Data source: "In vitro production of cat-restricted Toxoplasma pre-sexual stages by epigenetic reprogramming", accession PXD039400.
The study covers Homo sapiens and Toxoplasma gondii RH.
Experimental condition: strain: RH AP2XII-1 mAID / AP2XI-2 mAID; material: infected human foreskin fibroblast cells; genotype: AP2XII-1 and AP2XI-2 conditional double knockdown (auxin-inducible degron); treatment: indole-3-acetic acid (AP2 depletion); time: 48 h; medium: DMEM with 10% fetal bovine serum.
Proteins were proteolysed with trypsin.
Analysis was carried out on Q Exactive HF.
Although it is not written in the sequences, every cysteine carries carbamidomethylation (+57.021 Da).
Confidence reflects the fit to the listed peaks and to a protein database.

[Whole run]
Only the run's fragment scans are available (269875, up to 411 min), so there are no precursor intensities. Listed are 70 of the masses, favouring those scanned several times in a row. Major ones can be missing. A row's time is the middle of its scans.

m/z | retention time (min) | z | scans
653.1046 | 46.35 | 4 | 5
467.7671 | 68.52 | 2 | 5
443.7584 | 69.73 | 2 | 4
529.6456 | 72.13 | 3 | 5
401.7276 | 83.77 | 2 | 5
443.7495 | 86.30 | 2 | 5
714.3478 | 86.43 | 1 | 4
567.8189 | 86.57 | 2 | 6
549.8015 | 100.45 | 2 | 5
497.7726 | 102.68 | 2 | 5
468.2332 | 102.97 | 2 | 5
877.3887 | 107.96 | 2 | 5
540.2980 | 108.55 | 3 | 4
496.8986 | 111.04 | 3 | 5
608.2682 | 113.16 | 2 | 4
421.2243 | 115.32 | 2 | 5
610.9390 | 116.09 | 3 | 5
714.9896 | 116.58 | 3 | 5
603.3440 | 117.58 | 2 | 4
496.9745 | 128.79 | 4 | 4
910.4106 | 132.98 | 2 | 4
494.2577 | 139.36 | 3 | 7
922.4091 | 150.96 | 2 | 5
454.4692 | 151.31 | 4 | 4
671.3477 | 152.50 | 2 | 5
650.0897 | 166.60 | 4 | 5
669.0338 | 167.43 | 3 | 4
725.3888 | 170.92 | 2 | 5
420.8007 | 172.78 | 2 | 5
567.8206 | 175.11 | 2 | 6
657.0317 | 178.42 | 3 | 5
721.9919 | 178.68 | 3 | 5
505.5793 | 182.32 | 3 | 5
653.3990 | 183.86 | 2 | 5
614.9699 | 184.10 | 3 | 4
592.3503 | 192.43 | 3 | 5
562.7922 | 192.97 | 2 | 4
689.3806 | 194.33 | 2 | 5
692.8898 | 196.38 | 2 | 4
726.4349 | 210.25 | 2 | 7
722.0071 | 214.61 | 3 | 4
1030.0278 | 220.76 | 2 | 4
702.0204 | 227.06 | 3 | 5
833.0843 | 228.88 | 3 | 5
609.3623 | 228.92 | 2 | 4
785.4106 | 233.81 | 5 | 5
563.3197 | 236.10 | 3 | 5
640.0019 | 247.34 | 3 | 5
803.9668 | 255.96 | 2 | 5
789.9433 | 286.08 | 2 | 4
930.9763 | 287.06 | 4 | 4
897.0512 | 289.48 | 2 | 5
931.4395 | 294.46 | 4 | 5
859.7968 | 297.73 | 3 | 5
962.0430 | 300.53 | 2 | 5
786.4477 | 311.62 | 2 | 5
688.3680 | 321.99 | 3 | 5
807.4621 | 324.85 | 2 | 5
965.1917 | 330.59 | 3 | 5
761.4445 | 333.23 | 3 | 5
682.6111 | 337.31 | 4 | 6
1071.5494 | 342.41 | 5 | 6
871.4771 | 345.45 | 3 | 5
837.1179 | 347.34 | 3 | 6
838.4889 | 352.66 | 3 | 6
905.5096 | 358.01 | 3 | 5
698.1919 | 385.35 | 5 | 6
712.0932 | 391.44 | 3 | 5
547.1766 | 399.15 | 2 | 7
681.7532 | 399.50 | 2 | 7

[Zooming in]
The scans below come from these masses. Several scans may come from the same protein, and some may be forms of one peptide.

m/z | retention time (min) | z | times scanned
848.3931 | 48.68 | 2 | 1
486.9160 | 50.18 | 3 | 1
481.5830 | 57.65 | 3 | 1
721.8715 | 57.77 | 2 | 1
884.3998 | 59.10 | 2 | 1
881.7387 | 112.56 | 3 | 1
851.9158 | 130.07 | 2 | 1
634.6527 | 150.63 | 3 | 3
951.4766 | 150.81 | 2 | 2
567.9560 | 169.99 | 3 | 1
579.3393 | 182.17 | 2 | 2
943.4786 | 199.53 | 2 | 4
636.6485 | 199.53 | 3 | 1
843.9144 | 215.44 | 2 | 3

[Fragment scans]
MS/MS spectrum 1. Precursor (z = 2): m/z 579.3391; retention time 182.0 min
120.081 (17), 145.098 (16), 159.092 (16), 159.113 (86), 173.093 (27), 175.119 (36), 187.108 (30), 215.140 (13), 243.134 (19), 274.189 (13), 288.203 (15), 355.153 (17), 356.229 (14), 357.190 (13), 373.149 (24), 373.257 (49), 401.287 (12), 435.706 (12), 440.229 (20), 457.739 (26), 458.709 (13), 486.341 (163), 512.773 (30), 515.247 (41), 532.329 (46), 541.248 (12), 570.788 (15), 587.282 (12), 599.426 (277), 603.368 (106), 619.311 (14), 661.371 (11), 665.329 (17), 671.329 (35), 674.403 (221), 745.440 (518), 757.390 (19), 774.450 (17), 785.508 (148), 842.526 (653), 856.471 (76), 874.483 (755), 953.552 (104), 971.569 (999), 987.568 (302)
Sequences that fit:
1. SVEGWIIVVR, probability 0.99
From: RNA binding motif-containing protein (BN1205_022310, B6KK09, Toxoplasma gondii)
Identified fragments: {"Imm-W": 159.092, "a2+": 159.113, "y1+": 175.119, "b2+": 187.108, "y2+": 274.189, "y3-NH3+": 356.229, "internal-GWI": 357.190, "internal-EGW": 373.149, "y3+": 373.257, "y4+": 486.341, "y5+": 599.426, "y6+": 785.508, "y7+": 842.526, "y8-H2O+": 953.552, "y8+": 971.569}
Another precursor seems to contribute: TAIEAAAMLLR/2 at m/z 580.33, with b2+ 173.093, y2+ 288.203, y3+ 401.287, y4+ 532.329, y5+ 603.368, y6+ 674.403, y7+ 745.440, y8+ 874.483, y9+ 987.568

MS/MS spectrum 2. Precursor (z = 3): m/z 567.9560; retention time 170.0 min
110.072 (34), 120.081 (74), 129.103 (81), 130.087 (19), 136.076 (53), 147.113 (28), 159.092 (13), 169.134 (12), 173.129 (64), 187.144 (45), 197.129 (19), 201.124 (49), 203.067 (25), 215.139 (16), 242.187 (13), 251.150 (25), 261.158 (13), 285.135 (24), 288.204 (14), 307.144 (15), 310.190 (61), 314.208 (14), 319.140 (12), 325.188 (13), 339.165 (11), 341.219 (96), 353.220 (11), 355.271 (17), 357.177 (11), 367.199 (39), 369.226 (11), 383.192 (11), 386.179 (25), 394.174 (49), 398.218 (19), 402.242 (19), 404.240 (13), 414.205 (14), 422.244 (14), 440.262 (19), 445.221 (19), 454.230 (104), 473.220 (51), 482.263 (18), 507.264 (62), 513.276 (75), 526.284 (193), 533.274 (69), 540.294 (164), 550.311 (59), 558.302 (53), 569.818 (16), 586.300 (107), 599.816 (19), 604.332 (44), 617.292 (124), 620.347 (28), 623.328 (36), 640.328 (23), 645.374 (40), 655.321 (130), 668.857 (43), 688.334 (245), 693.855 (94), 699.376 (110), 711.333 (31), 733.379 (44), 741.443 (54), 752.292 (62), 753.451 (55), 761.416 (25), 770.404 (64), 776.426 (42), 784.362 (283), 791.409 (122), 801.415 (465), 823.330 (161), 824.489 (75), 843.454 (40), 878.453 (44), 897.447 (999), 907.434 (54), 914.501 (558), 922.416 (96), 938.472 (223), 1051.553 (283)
Sequences that fit:
1. SDLSTFHLLAYSGYK, probability 0.99
From: Protein YIF1A (YIF1A, O95070, Homo sapiens)
Identified fragments: {"Imm-H": 110.072, "Imm-F": 120.081, "y1-H2O+": 129.103, "y1-NH3+": 130.087, "Imm-Y": 136.076, "y1+": 147.113, "b2+": 203.067, "y3+": 367.199, "internal-FHL": 398.218, "y4+": 454.230, "y9++": 526.284, "y10++": 599.816, "y5+": 617.292, "y6+": 688.334, "y12++": 693.855, "y7+": 801.415, "y8+": 914.501, "y9+": 1051.553}

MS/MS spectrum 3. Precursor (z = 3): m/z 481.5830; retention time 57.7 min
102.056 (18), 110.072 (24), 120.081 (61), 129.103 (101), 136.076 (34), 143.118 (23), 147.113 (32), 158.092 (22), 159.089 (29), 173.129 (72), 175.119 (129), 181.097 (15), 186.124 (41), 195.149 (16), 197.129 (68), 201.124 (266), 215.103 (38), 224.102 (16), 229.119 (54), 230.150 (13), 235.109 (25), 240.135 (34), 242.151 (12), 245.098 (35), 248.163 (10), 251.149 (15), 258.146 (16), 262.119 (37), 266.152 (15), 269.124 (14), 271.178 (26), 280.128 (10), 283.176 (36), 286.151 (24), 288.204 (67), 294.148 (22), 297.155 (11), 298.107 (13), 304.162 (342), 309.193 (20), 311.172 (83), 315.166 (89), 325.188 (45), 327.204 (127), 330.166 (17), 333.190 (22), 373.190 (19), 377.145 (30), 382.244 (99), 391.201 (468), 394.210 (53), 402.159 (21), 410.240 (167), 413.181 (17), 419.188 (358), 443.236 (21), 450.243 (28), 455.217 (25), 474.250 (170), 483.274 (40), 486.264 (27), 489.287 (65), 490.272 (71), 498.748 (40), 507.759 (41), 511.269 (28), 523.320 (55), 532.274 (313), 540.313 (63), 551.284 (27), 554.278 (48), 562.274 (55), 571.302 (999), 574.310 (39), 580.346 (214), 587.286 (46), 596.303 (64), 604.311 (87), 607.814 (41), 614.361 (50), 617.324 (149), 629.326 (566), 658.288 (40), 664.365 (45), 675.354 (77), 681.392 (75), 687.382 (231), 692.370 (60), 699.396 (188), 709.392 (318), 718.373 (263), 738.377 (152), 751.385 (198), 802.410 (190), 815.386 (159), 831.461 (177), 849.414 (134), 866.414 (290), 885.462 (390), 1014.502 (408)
Sequences that fit:
1. DLTVEGEKPPAMR, probability 0.99
From: Putative transmembrane protein (BN1205_050940, B9QR10, Toxoplasma gondii)
Identified fragments: {"Imm-E": 102.056, "y1-NH3+": 158.092, "y1+": 175.119, "a2+": 201.124, "b2+": 229.119, "internal-PPA": 266.152, "internal-GEK-H2O": 297.155, "internal-GEK": 315.166, "b3+": 330.166, "y8++": 443.236, "y4+": 474.250, "y9-H2O++": 498.748, "y9++": 507.759, "y5-NH3+": 554.278, "y5+": 571.302, "y11++": 607.814, "y6+": 699.396, "y8+": 885.462, "y9+": 1014.502}

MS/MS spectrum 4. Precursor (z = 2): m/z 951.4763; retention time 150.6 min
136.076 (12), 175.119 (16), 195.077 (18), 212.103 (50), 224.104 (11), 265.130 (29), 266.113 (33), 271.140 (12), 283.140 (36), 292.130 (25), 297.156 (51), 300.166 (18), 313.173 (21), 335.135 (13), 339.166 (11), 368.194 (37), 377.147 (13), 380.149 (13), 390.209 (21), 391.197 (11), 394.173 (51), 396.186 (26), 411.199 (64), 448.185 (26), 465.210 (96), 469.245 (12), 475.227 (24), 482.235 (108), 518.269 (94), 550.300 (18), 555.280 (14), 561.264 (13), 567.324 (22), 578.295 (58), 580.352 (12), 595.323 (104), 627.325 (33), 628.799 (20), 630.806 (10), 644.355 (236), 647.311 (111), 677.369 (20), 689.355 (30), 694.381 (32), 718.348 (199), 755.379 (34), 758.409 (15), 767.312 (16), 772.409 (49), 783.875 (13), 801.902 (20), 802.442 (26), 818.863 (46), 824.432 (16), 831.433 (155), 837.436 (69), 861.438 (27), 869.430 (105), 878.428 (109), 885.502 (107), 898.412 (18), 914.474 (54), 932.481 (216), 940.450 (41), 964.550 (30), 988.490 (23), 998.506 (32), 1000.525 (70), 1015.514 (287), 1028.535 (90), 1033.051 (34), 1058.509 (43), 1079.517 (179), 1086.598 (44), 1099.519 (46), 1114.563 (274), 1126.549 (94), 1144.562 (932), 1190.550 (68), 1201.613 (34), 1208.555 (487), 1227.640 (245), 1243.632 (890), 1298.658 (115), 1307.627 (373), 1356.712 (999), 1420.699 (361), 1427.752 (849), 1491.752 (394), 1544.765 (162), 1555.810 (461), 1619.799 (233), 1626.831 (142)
Sequences that fit:
1. NPAQALVEM(+15.99)TLAEQQSR, probability 0.99
From: Serine-threonine phosophatase 2C (BN1205_023920, A0A0F7UXX2, Toxoplasma gondii)
Identified fragments: {"y1+": 175.119, "b2-NH3+": 195.077, "b2+": 212.103, "b3-H2O+": 265.130, "b3-NH3+": 266.113, "internal-AQA": 271.140, "b3+": 283.140, "internal-PAQ": 297.156, "internal-PAQA": 368.194, "y3+": 390.209, "b4-NH3+": 394.173, "b4+": 411.199, "b5-NH3+": 465.210, "b5+": 482.235, "y4+": 518.269, "a6+": 567.324, "b6-NH3+": 578.295, "b6+": 595.323, "y5+": 647.311, "y6+": 718.348, "y7+": 831.433, "y8-H2O+": 914.474, "y8+": 932.481, "y9-CH4SO+": 1015.514, "y9+": 1079.517, "y10-CH4SO+": 1144.562, "y10-H2O+": 1190.550, "y10+": 1208.555, "y11-CH4SO+": 1243.632, "y11+": 1307.627, "y12-CH4SO+": 1356.712, "y12+": 1420.699, "y13-CH4SO+": 1427.752, "y13+": 1491.752, "y14-CH4SO+": 1555.810, "y14+": 1619.799}
Another precursor seems to contribute: EVQGMEINDLQPMQIR/2 at m/z 950.98, with y5+ 644.355, y6+ 772.409, y7+ 885.502, y8+ 1000.525, y9+ 1114.563, y13+ 1544.765

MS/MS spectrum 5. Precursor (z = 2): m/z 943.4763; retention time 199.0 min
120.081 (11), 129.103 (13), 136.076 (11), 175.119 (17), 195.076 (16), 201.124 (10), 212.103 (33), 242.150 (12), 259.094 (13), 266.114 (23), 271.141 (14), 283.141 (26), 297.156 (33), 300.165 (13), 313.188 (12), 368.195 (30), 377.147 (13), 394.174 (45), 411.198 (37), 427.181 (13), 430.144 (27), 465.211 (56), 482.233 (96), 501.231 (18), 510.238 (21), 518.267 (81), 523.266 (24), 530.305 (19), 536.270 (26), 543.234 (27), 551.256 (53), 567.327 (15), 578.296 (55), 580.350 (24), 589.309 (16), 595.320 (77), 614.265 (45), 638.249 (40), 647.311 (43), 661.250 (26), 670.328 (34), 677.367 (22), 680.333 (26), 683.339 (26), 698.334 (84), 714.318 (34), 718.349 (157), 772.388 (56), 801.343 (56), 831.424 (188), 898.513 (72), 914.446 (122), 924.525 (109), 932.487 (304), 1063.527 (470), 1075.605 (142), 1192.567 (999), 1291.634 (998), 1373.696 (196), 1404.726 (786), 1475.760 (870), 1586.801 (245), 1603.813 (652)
Compared with scan 4, this peptide measures about 16.00 Da lighter. Recurring here: that scan's b5+, b6+, y1+, y4+, y5+, y6+, y7+ and y8+. Moved by the same mass: scan 4's y9+ to 1063.527, y10+ to 1192.567, y11+ to 1291.634, y12+ to 1404.726, y13+ to 1475.760.
Sequences that fit:
1. NPAQALVEMTLAEQQSR, probability 0.99
From: Serine-threonine phosophatase 2C (BN1205_023920, A0A0F7UXX2, Toxoplasma gondii)
Identified fragments: {"y1+": 175.119, "b2-NH3+": 195.076, "b2+": 212.103, "b3-NH3+": 266.114, "internal-AQA": 271.141, "b3+": 283.141, "internal-PAQ": 297.156, "internal-QAL": 313.188, "internal-PAQA": 368.195, "b4-NH3+": 394.174, "b4+": 411.198, "b5-NH3+": 465.211, "b5+": 482.233, "y4+": 518.267, "a6+": 567.327, "b6-NH3+": 578.296, "internal-PAQALV": 580.350, "b6+": 595.320, "y5+": 647.311, "b7-NH3+": 677.367, "y6+": 718.349, "y7+": 831.424, "y8+": 932.487, "y9+": 1063.527, "y10+": 1192.567, "y11+": 1291.634, "y12+": 1404.726, "y13+": 1475.760, "y14-NH3+": 1586.801, "y14+": 1603.813}

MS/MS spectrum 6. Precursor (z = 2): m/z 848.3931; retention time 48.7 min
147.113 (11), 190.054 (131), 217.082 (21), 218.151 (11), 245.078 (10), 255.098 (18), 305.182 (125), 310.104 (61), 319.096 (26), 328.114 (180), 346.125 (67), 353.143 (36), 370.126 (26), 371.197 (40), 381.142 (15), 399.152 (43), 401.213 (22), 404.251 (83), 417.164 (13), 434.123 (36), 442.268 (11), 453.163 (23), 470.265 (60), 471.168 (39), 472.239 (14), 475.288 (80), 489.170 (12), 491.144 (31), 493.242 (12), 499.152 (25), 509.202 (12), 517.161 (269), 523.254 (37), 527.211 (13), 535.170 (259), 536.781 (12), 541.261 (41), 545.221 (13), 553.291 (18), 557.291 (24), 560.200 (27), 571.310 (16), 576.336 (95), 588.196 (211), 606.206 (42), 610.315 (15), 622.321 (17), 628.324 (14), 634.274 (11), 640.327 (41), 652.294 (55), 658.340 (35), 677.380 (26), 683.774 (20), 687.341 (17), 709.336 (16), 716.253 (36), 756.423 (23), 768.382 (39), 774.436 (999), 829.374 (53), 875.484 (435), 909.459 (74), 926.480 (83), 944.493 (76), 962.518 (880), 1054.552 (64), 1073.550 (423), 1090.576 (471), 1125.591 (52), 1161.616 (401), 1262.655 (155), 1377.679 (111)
Sequences that fit:
1. (+42.01)-M(+15.99)EDTAQSTPTTAVSAK, probability 0.99
From: Putative transmembrane protein (BN1205_050940, B9QR10, Toxoplasma gondii)
Identified fragments: {"y1+": 147.113, "b1+": 190.054, "internal-DT": 217.082, "y2+": 218.151, "internal-ED": 245.078, "b2-CH4SO+": 255.098, "y3+": 305.182, "b2+": 319.096, "internal-EDT-H2O": 328.114, "internal-EDT": 346.125, "b3-CH4SO+": 370.126, "y4+": 404.251, "internal-EDTA": 417.164, "b3+": 434.123, "y5+": 475.288, "b4-H2O+": 517.161, "b4+": 535.170, "y11-H2O++": 536.781, "internal-PTTAVS": 557.291, "y6+": 576.336, "b5-H2O+": 588.196, "b5+": 606.206, "y7+": 677.380, "b6-H2O+": 716.253, "y8-H2O+": 756.423, "y8+": 774.436, "y9+": 875.484, "y10+": 962.518, "y11-NH3+": 1073.550, "y11+": 1090.576, "y12+": 1161.616, "y13+": 1262.655, "y14+": 1377.679}

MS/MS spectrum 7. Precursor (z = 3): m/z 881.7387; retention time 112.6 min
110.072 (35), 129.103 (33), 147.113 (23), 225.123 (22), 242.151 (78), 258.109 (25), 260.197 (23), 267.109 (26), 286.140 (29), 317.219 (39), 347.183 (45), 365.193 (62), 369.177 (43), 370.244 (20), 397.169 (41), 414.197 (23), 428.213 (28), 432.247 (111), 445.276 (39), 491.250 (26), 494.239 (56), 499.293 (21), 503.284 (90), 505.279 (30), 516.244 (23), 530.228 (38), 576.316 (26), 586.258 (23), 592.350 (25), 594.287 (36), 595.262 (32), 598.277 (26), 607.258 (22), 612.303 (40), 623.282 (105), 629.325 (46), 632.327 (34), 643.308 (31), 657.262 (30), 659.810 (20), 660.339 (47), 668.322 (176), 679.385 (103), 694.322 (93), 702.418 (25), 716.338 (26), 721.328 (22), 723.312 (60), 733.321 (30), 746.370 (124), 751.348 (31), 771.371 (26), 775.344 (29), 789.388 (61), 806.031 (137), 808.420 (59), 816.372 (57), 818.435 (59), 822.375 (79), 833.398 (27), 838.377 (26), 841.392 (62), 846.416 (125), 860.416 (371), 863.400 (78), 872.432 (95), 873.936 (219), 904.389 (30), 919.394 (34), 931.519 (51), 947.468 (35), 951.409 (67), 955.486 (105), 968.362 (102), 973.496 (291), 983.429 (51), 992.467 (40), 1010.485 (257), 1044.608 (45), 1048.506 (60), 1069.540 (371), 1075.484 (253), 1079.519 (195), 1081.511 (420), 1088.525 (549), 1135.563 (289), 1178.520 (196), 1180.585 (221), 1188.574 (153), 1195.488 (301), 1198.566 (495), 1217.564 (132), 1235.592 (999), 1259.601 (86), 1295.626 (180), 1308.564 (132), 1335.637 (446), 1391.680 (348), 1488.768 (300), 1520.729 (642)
Sequences that fit:
1. NLHEEAQEEDIHENFESFGQIK, probability 0.99
From: RNA binding motif-containing protein (BN1205_022310, B6KK09, Toxoplasma gondii)
Identified fragments: {"Imm-H": 110.072, "y1-H2O+": 129.103, "y1+": 147.113, "y2+": 260.197, "b3-H2O+": 347.183, "b3+": 365.193, "y3-H2O+": 370.244, "y4+": 445.276, "b4+": 494.239, "y5+": 592.350, "b5+": 623.282, "y11-NH3++": 659.810, "y11++": 668.322, "y6+": 679.385, "b6+": 694.322, "y12-NH3++": 716.338, "b12++": 723.312, "y20+++": 806.031, "y7+": 808.420, "b7+": 822.375, "y14-NH3++": 838.377, "b8+": 951.409, "y8+": 955.486, "y9+": 1069.540, "y18++": 1075.484, "y10-H2O+": 1180.585, "b10+": 1195.488, "y10+": 1198.566, "b11+": 1308.564, "y11+": 1335.637}

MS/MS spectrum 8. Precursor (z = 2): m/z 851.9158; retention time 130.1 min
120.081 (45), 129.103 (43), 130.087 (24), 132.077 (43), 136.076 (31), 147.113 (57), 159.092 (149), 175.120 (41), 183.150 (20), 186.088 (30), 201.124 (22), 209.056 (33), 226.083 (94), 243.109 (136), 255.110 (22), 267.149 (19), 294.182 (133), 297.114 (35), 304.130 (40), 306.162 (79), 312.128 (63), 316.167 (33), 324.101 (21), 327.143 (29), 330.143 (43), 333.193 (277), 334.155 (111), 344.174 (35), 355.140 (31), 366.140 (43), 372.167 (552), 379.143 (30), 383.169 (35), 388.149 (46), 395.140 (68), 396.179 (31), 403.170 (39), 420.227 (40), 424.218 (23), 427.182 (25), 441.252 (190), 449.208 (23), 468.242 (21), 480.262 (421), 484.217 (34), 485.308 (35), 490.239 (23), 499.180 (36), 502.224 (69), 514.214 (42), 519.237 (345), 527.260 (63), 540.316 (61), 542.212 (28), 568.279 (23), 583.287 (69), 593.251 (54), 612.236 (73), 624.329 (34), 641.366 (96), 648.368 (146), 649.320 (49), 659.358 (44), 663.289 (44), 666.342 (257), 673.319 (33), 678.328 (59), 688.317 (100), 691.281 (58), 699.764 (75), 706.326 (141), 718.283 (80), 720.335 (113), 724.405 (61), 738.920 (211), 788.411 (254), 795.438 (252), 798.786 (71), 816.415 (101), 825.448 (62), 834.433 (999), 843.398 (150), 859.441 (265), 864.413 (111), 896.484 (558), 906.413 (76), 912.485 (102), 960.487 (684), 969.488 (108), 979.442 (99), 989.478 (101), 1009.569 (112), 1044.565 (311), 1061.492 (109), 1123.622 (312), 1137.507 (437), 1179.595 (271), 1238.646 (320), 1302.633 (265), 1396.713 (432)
Sequences that fit:
1. NQSADNITAM(+15.99)TVFFK, probability 0.90
From: Serine-threonine phosophatase 2C (BN1205_023920, A0A0F7UXX2, Toxoplasma gondii)
Identified fragments: {"Imm-F": 120.081, "y1-H2O+": 129.103, "y1-NH3+": 130.087, "y1+": 147.113, "b2-NH3+": 226.083, "b2+": 243.109, "y2+": 294.182, "b3-H2O+": 312.128, "b3+": 330.143, "b4-H2O+": 383.169, "internal-SADN": 388.149, "y3-NH3+": 424.218, "y3+": 441.252, "b5-NH3+": 499.180, "y4+": 540.316, "b6-H2O+": 612.236, "y5+": 641.366, "y6-CH4SO+": 724.405, "y6+": 788.411, "y7-CH4SO+": 795.438, "precursor-NH3++": 843.398, "y7+": 859.441, "y8-CH4SO+": 896.484, "y8+": 960.487, "y9-CH4SO+": 1009.569, "y10-CH4SO+": 1123.622, "y11-CH4SO+": 1238.646, "y11+": 1302.633, "y13-CH4SO+": 1396.713}

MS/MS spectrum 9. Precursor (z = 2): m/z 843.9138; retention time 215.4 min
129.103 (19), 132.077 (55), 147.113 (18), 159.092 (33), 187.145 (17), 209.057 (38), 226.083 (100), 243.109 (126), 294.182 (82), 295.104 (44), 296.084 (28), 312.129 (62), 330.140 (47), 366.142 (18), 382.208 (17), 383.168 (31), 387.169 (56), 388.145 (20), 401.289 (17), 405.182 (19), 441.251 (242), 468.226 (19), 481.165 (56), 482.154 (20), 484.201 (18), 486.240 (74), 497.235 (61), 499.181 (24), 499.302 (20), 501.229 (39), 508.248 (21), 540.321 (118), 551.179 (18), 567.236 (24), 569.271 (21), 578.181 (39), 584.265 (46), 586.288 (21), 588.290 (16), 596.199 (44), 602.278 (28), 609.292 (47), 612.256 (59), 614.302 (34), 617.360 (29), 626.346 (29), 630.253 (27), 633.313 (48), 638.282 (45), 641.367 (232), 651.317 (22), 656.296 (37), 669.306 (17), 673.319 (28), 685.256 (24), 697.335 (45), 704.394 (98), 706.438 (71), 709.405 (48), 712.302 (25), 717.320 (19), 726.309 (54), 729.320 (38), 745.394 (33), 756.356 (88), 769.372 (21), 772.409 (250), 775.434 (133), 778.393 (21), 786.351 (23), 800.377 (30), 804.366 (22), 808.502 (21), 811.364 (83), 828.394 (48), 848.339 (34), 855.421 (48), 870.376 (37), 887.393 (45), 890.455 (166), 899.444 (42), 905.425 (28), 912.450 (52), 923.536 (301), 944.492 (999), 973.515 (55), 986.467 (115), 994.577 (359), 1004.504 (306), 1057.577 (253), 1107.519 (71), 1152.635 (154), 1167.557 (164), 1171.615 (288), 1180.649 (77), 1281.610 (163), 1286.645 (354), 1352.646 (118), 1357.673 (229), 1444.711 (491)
Against scan 8, the neutral mass is about 16.00 Da lighter. Recurring here: scan 8's b2+, b3+, y1+, y2+, y3+, y4+ and y5+. Moved by the same mass: scan 8's y6+ to 772.409, y8+ to 944.492, y11+ to 1286.645.
Sequences that fit:
1. NQSADNITAMTVFFK, probability 0.99
From: Serine-threonine phosophatase 2C (BN1205_023920, A0A0F7UXX2, Toxoplasma gondii)
Identified fragments: {"y1-H2O+": 129.103, "y1+": 147.113, "b2-NH3+": 226.083, "b2+": 243.109, "y2+": 294.182, "b3-H2O+": 312.129, "b3+": 330.140, "b4-H2O+": 383.168, "internal-SADN": 388.145, "internal-TAMT": 405.182, "y3+": 441.251, "b5-NH3+": 499.181, "y4+": 540.321, "b6+": 630.253, "y5+": 641.367, "b7-NH3+": 726.309, "y6+": 772.409, "y8+": 944.492, "y9+": 1057.577, "y10+": 1171.615, "y11+": 1286.645, "y12+": 1357.673, "y13+": 1444.711}

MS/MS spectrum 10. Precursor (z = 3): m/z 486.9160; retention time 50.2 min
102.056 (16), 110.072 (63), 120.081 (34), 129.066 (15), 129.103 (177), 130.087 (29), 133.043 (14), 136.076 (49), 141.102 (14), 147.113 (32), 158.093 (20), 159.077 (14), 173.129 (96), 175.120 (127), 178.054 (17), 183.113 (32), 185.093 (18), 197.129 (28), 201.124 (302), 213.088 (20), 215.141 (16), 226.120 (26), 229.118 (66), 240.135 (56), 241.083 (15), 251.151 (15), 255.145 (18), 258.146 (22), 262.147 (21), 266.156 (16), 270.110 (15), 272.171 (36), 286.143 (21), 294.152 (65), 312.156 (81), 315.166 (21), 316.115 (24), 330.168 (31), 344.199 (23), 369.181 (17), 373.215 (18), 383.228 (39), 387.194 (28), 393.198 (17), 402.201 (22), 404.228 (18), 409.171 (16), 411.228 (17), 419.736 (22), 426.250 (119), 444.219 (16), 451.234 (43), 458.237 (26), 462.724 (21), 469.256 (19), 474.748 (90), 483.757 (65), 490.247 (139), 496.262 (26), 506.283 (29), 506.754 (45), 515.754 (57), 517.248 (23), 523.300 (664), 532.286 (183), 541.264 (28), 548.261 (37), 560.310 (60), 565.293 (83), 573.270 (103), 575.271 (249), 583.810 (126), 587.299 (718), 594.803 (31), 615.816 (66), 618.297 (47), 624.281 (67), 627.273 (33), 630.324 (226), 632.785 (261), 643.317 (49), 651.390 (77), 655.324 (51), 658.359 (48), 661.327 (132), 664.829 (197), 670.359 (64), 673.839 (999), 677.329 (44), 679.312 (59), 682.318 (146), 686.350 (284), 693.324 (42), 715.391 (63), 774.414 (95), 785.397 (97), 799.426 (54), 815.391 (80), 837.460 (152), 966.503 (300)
Relative to scan 3, this peptide measures about 16.00 Da heavier. Recurring here: that scan's b2+, b3+ and y1+. Shifted by that mass, divided by the ion's charge: scan 3's y4+ to 490.247, y5+ to 587.299, y6+ to 715.391, y8++ to 451.234, y9++ to 515.754.
Sequences that fit:
1. DLTVEGEKPPAM(+15.99)R, probability 0.99
From: Putative transmembrane protein (BN1205_050940, B9QR10, Toxoplasma gondii)
Identified fragments: {"Imm-E": 102.056, "y1-NH3+": 158.093, "y1+": 175.120, "a2+": 201.124, "b2+": 229.118, "internal-VEG": 286.143, "y5++": 294.152, "b3-H2O+": 312.156, "internal-GEK": 315.166, "internal-EGE": 316.115, "b3+": 330.168, "y3+": 393.198, "b4-H2O+": 411.228, "y4-CH4SO+": 426.250, "y8++": 451.234, "y9-CH4SO++": 483.757, "y4+": 490.247, "y9-H2O++": 506.754, "y9++": 515.754, "y5-CH4SO+": 523.300, "y10++": 565.293, "y11-CH4SO++": 583.810, "y5+": 587.299, "y11++": 615.816, "y6+": 715.391, "y8-CH4SO+": 837.460, "y9-CH4SO+": 966.503}

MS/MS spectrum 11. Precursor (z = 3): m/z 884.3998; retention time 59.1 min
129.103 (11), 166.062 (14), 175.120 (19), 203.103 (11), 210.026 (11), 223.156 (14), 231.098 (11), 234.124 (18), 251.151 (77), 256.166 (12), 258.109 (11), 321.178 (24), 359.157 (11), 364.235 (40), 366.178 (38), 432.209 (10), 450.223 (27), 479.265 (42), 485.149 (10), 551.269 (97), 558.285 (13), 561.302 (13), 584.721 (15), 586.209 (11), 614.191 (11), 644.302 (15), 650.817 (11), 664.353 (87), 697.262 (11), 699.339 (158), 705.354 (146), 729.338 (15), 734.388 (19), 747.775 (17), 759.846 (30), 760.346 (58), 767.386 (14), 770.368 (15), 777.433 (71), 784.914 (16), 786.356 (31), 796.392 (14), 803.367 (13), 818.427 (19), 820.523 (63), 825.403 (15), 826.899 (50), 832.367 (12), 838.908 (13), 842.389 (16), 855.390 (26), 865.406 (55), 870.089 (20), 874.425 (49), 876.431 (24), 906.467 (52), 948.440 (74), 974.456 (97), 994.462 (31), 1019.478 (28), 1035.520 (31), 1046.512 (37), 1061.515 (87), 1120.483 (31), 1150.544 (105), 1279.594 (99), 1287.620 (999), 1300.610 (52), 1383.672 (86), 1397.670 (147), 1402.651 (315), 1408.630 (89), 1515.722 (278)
Sequences that fit: none found

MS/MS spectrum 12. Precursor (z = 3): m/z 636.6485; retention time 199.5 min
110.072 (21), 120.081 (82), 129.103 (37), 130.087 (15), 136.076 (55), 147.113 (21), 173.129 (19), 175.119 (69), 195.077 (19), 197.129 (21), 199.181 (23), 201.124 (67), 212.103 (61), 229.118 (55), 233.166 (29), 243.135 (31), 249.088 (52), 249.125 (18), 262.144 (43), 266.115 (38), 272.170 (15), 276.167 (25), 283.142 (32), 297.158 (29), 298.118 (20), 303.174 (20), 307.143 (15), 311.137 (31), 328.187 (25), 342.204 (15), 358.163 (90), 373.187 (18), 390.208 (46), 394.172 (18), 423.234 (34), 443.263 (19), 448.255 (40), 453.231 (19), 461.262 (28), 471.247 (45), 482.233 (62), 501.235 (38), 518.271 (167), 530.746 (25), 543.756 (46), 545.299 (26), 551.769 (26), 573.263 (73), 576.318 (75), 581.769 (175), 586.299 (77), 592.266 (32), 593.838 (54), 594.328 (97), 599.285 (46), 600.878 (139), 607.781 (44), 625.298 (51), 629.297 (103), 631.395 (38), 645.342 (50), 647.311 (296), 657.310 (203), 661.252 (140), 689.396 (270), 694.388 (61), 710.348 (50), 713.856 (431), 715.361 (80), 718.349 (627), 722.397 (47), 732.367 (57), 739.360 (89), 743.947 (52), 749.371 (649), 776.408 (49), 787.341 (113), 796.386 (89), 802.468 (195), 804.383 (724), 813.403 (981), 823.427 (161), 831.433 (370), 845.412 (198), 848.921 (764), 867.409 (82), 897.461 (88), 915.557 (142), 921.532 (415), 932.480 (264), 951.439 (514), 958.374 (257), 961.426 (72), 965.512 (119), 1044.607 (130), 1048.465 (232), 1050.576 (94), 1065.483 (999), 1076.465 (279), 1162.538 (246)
Compared with scan 5, this peptide measures about 21.99 Da heavier. Shared peaks include that scan's b3+, b5+, y1+, y4+, y5+, y6+, y7+ and y8+.
Sequences that fit:
1. NPAQALVEMTLAEQQSR with a sodium ion in place of a proton (+21.982 Da) (unlocalised), probability 0.90
From: Serine-threonine phosophatase 2C (BN1205_023920, A0A0F7UXX2, Toxoplasma gondii)
Identified fragments: {"y1+": 175.119, "b2-NH3+": 195.077, "b2+": 212.103, "b3-NH3+": 266.115, "b3+": 283.142, "internal-PAQ": 297.158, "y3-NH3+": 373.187, "y3+": 390.208, "b4-NH3+": 394.172, "b5+": 482.233, "y4+": 518.271, "y10++": 607.781, "y5-H2O+": 629.297, "y5+": 647.311, "y11++": 657.310, "b7+": 694.388, "y12++": 713.856, "y6+": 718.349, "y13++": 749.371, "y14++": 813.403, "y7+": 831.433, "b8+": 845.412, "y15++": 848.921, "y8+": 932.480}

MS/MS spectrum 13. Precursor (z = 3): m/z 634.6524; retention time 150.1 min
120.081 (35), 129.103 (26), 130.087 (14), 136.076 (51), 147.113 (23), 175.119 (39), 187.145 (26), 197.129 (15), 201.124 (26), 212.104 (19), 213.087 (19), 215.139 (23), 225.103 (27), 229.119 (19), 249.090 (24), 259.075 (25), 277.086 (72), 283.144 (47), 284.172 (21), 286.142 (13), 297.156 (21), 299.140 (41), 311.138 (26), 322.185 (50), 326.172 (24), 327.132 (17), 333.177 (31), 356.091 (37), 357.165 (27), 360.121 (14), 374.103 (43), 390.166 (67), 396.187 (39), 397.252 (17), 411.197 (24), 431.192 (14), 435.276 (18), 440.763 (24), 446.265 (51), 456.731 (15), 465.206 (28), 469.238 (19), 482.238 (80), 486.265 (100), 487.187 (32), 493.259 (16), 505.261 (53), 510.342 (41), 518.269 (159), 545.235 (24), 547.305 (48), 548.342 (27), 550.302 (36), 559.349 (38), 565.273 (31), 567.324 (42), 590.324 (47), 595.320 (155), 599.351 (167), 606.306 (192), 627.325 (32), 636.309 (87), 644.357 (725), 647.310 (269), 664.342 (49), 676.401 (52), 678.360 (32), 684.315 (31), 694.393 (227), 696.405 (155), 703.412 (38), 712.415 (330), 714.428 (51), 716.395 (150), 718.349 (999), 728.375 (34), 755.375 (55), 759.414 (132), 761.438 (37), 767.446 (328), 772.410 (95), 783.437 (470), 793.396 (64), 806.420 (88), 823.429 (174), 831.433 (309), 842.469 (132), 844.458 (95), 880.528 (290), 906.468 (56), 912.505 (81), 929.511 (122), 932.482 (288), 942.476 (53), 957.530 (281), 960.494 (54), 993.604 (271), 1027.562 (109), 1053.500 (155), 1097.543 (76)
Same neutral mass as scan 4, in a different charge state and at about the same time. Shared peaks include scan 4's b5+, b6+, y1+, y4+, y5+, y6+, y7+ and y8+.
Sequences that fit:
1. NPAQALVEM(+15.99)TLAEQQSR, probability 0.99
From: Serine-threonine phosophatase 2C (BN1205_023920, A0A0F7UXX2, Toxoplasma gondii)
Identified fragments: {"y1+": 175.119, "b2+": 212.104, "b3+": 283.144, "internal-PAQ": 297.156, "b4+": 411.197, "b5-NH3+": 465.206, "b5+": 482.238, "y4+": 518.269, "a6+": 567.324, "b6+": 595.320, "y5+": 647.310, "b7+": 694.393, "y6+": 718.349, "b8+": 823.429, "y7+": 831.433, "b9-CH4SO+": 906.468, "y8+": 932.482, "b10-H2O+": 1053.500}

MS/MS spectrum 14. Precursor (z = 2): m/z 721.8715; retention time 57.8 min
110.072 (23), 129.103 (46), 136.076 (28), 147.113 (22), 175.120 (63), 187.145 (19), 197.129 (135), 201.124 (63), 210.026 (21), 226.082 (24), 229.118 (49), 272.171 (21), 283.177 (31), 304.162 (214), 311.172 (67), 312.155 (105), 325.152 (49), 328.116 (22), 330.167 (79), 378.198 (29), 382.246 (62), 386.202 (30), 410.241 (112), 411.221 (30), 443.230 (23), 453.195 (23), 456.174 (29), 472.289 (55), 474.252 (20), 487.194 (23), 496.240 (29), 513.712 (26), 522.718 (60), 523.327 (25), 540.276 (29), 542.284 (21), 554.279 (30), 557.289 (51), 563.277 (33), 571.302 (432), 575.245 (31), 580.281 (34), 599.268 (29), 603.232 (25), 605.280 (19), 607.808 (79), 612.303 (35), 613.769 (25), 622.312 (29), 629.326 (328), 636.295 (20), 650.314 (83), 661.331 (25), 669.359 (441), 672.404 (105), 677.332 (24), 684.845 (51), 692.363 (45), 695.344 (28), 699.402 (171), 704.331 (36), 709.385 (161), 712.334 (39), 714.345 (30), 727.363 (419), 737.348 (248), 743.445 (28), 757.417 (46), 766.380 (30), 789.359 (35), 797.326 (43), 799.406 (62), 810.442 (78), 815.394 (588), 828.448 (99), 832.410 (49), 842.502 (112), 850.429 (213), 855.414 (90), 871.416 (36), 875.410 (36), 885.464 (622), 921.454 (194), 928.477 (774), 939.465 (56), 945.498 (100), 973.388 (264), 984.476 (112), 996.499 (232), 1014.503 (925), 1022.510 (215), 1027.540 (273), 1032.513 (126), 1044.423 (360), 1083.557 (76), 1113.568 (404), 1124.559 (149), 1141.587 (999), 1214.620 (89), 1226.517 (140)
The same neutral mass as scan 3, in a different charge state and at about the same time. Shared peaks include that scan's y1+, y4+, y5+, y6+, y8+, y8++, y9+ and y11++.
Sequences that fit:
1. DLTVEGEKPPAMR, probability 0.99
From: Putative transmembrane protein (BN1205_050940, B9QR10, Toxoplasma gondii)
Identified fragments: {"y1+": 175.120, "a2+": 201.124, "b2+": 229.118, "b3-H2O+": 312.155, "b3+": 330.167, "b4-H2O+": 411.221, "y8++": 443.230, "y4+": 474.252, "b5-H2O+": 540.276, "y5-NH3+": 554.279, "y10++": 557.289, "y5+": 571.302, "y11++": 607.808, "y6+": 699.402, "y7-H2O+": 810.442, "y7+": 828.448, "b8-NH3+": 855.414, "y8+": 885.464, "y9-H2O+": 996.499, "y9+": 1014.503, "y10+": 1113.568, "y11+": 1214.620}

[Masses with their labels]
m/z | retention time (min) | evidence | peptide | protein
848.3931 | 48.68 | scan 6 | (+42.01)-M(+15.99)EDTAQSTPTTAVSAK | Putative transmembrane protein (B9QR10)
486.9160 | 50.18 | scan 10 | DLTVEGEKPPAM(+15.99)R | Putative transmembrane protein (B9QR10)
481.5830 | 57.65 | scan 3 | DLTVEGEKPPAMR | Putative transmembrane protein (B9QR10)
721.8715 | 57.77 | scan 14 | DLTVEGEKPPAMR | Putative transmembrane protein (B9QR10)
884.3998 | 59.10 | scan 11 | not assigned | -
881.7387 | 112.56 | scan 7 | NLHEEAQEEDIHENFESFGQIK | RNA binding motif-containing protein (B6KK09)
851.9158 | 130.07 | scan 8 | NQSADNITAM(+15.99)TVFFK | Serine-threonine phosophatase 2C (A0A0F7UXX2)
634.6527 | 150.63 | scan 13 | NPAQALVEM(+15.99)TLAEQQSR | Serine-threonine phosophatase 2C (A0A0F7UXX2)
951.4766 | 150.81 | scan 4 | NPAQALVEM(+15.99)TLAEQQSR | Serine-threonine phosophatase 2C (A0A0F7UXX2)
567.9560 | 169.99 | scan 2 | SDLSTFHLLAYSGYK | YIF1A
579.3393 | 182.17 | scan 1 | SVEGWIIVVR | RNA binding motif-containing protein (B6KK09)
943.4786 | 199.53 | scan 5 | NPAQALVEMTLAEQQSR | Serine-threonine phosophatase 2C (A0A0F7UXX2)
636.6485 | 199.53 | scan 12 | NPAQALVEMTLAEQQSR with a sodium ion in place of a proton (+21.982 Da) (unlocalised) | Serine-threonine phosophatase 2C (A0A0F7UXX2)
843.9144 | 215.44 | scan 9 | NQSADNITAMTVFFK | Serine-threonine phosophatase 2C (A0A0F7UXX2)

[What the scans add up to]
- Scans 1 and 7: 2 peptides of RNA binding motif-containing protein (BN1205_022310, B6KK09, Toxoplasma gondii). These scans cover residues 71-102 of its 162 residues.
- Scans 3, 6, 10 and 14: 2 peptides of Putative transmembrane protein (BN1205_050940, B9QR10, Toxoplasma gondii). These scans cover residues 1-16 and 49-61 of its 169 residues.
- Scans 4, 5, 8, 9, 12 and 13: 2 peptides of Serine-threonine phosophatase 2C (BN1205_023920, A0A0F7UXX2, Toxoplasma gondii). These scans cover residues 297-328 of its 331 residues.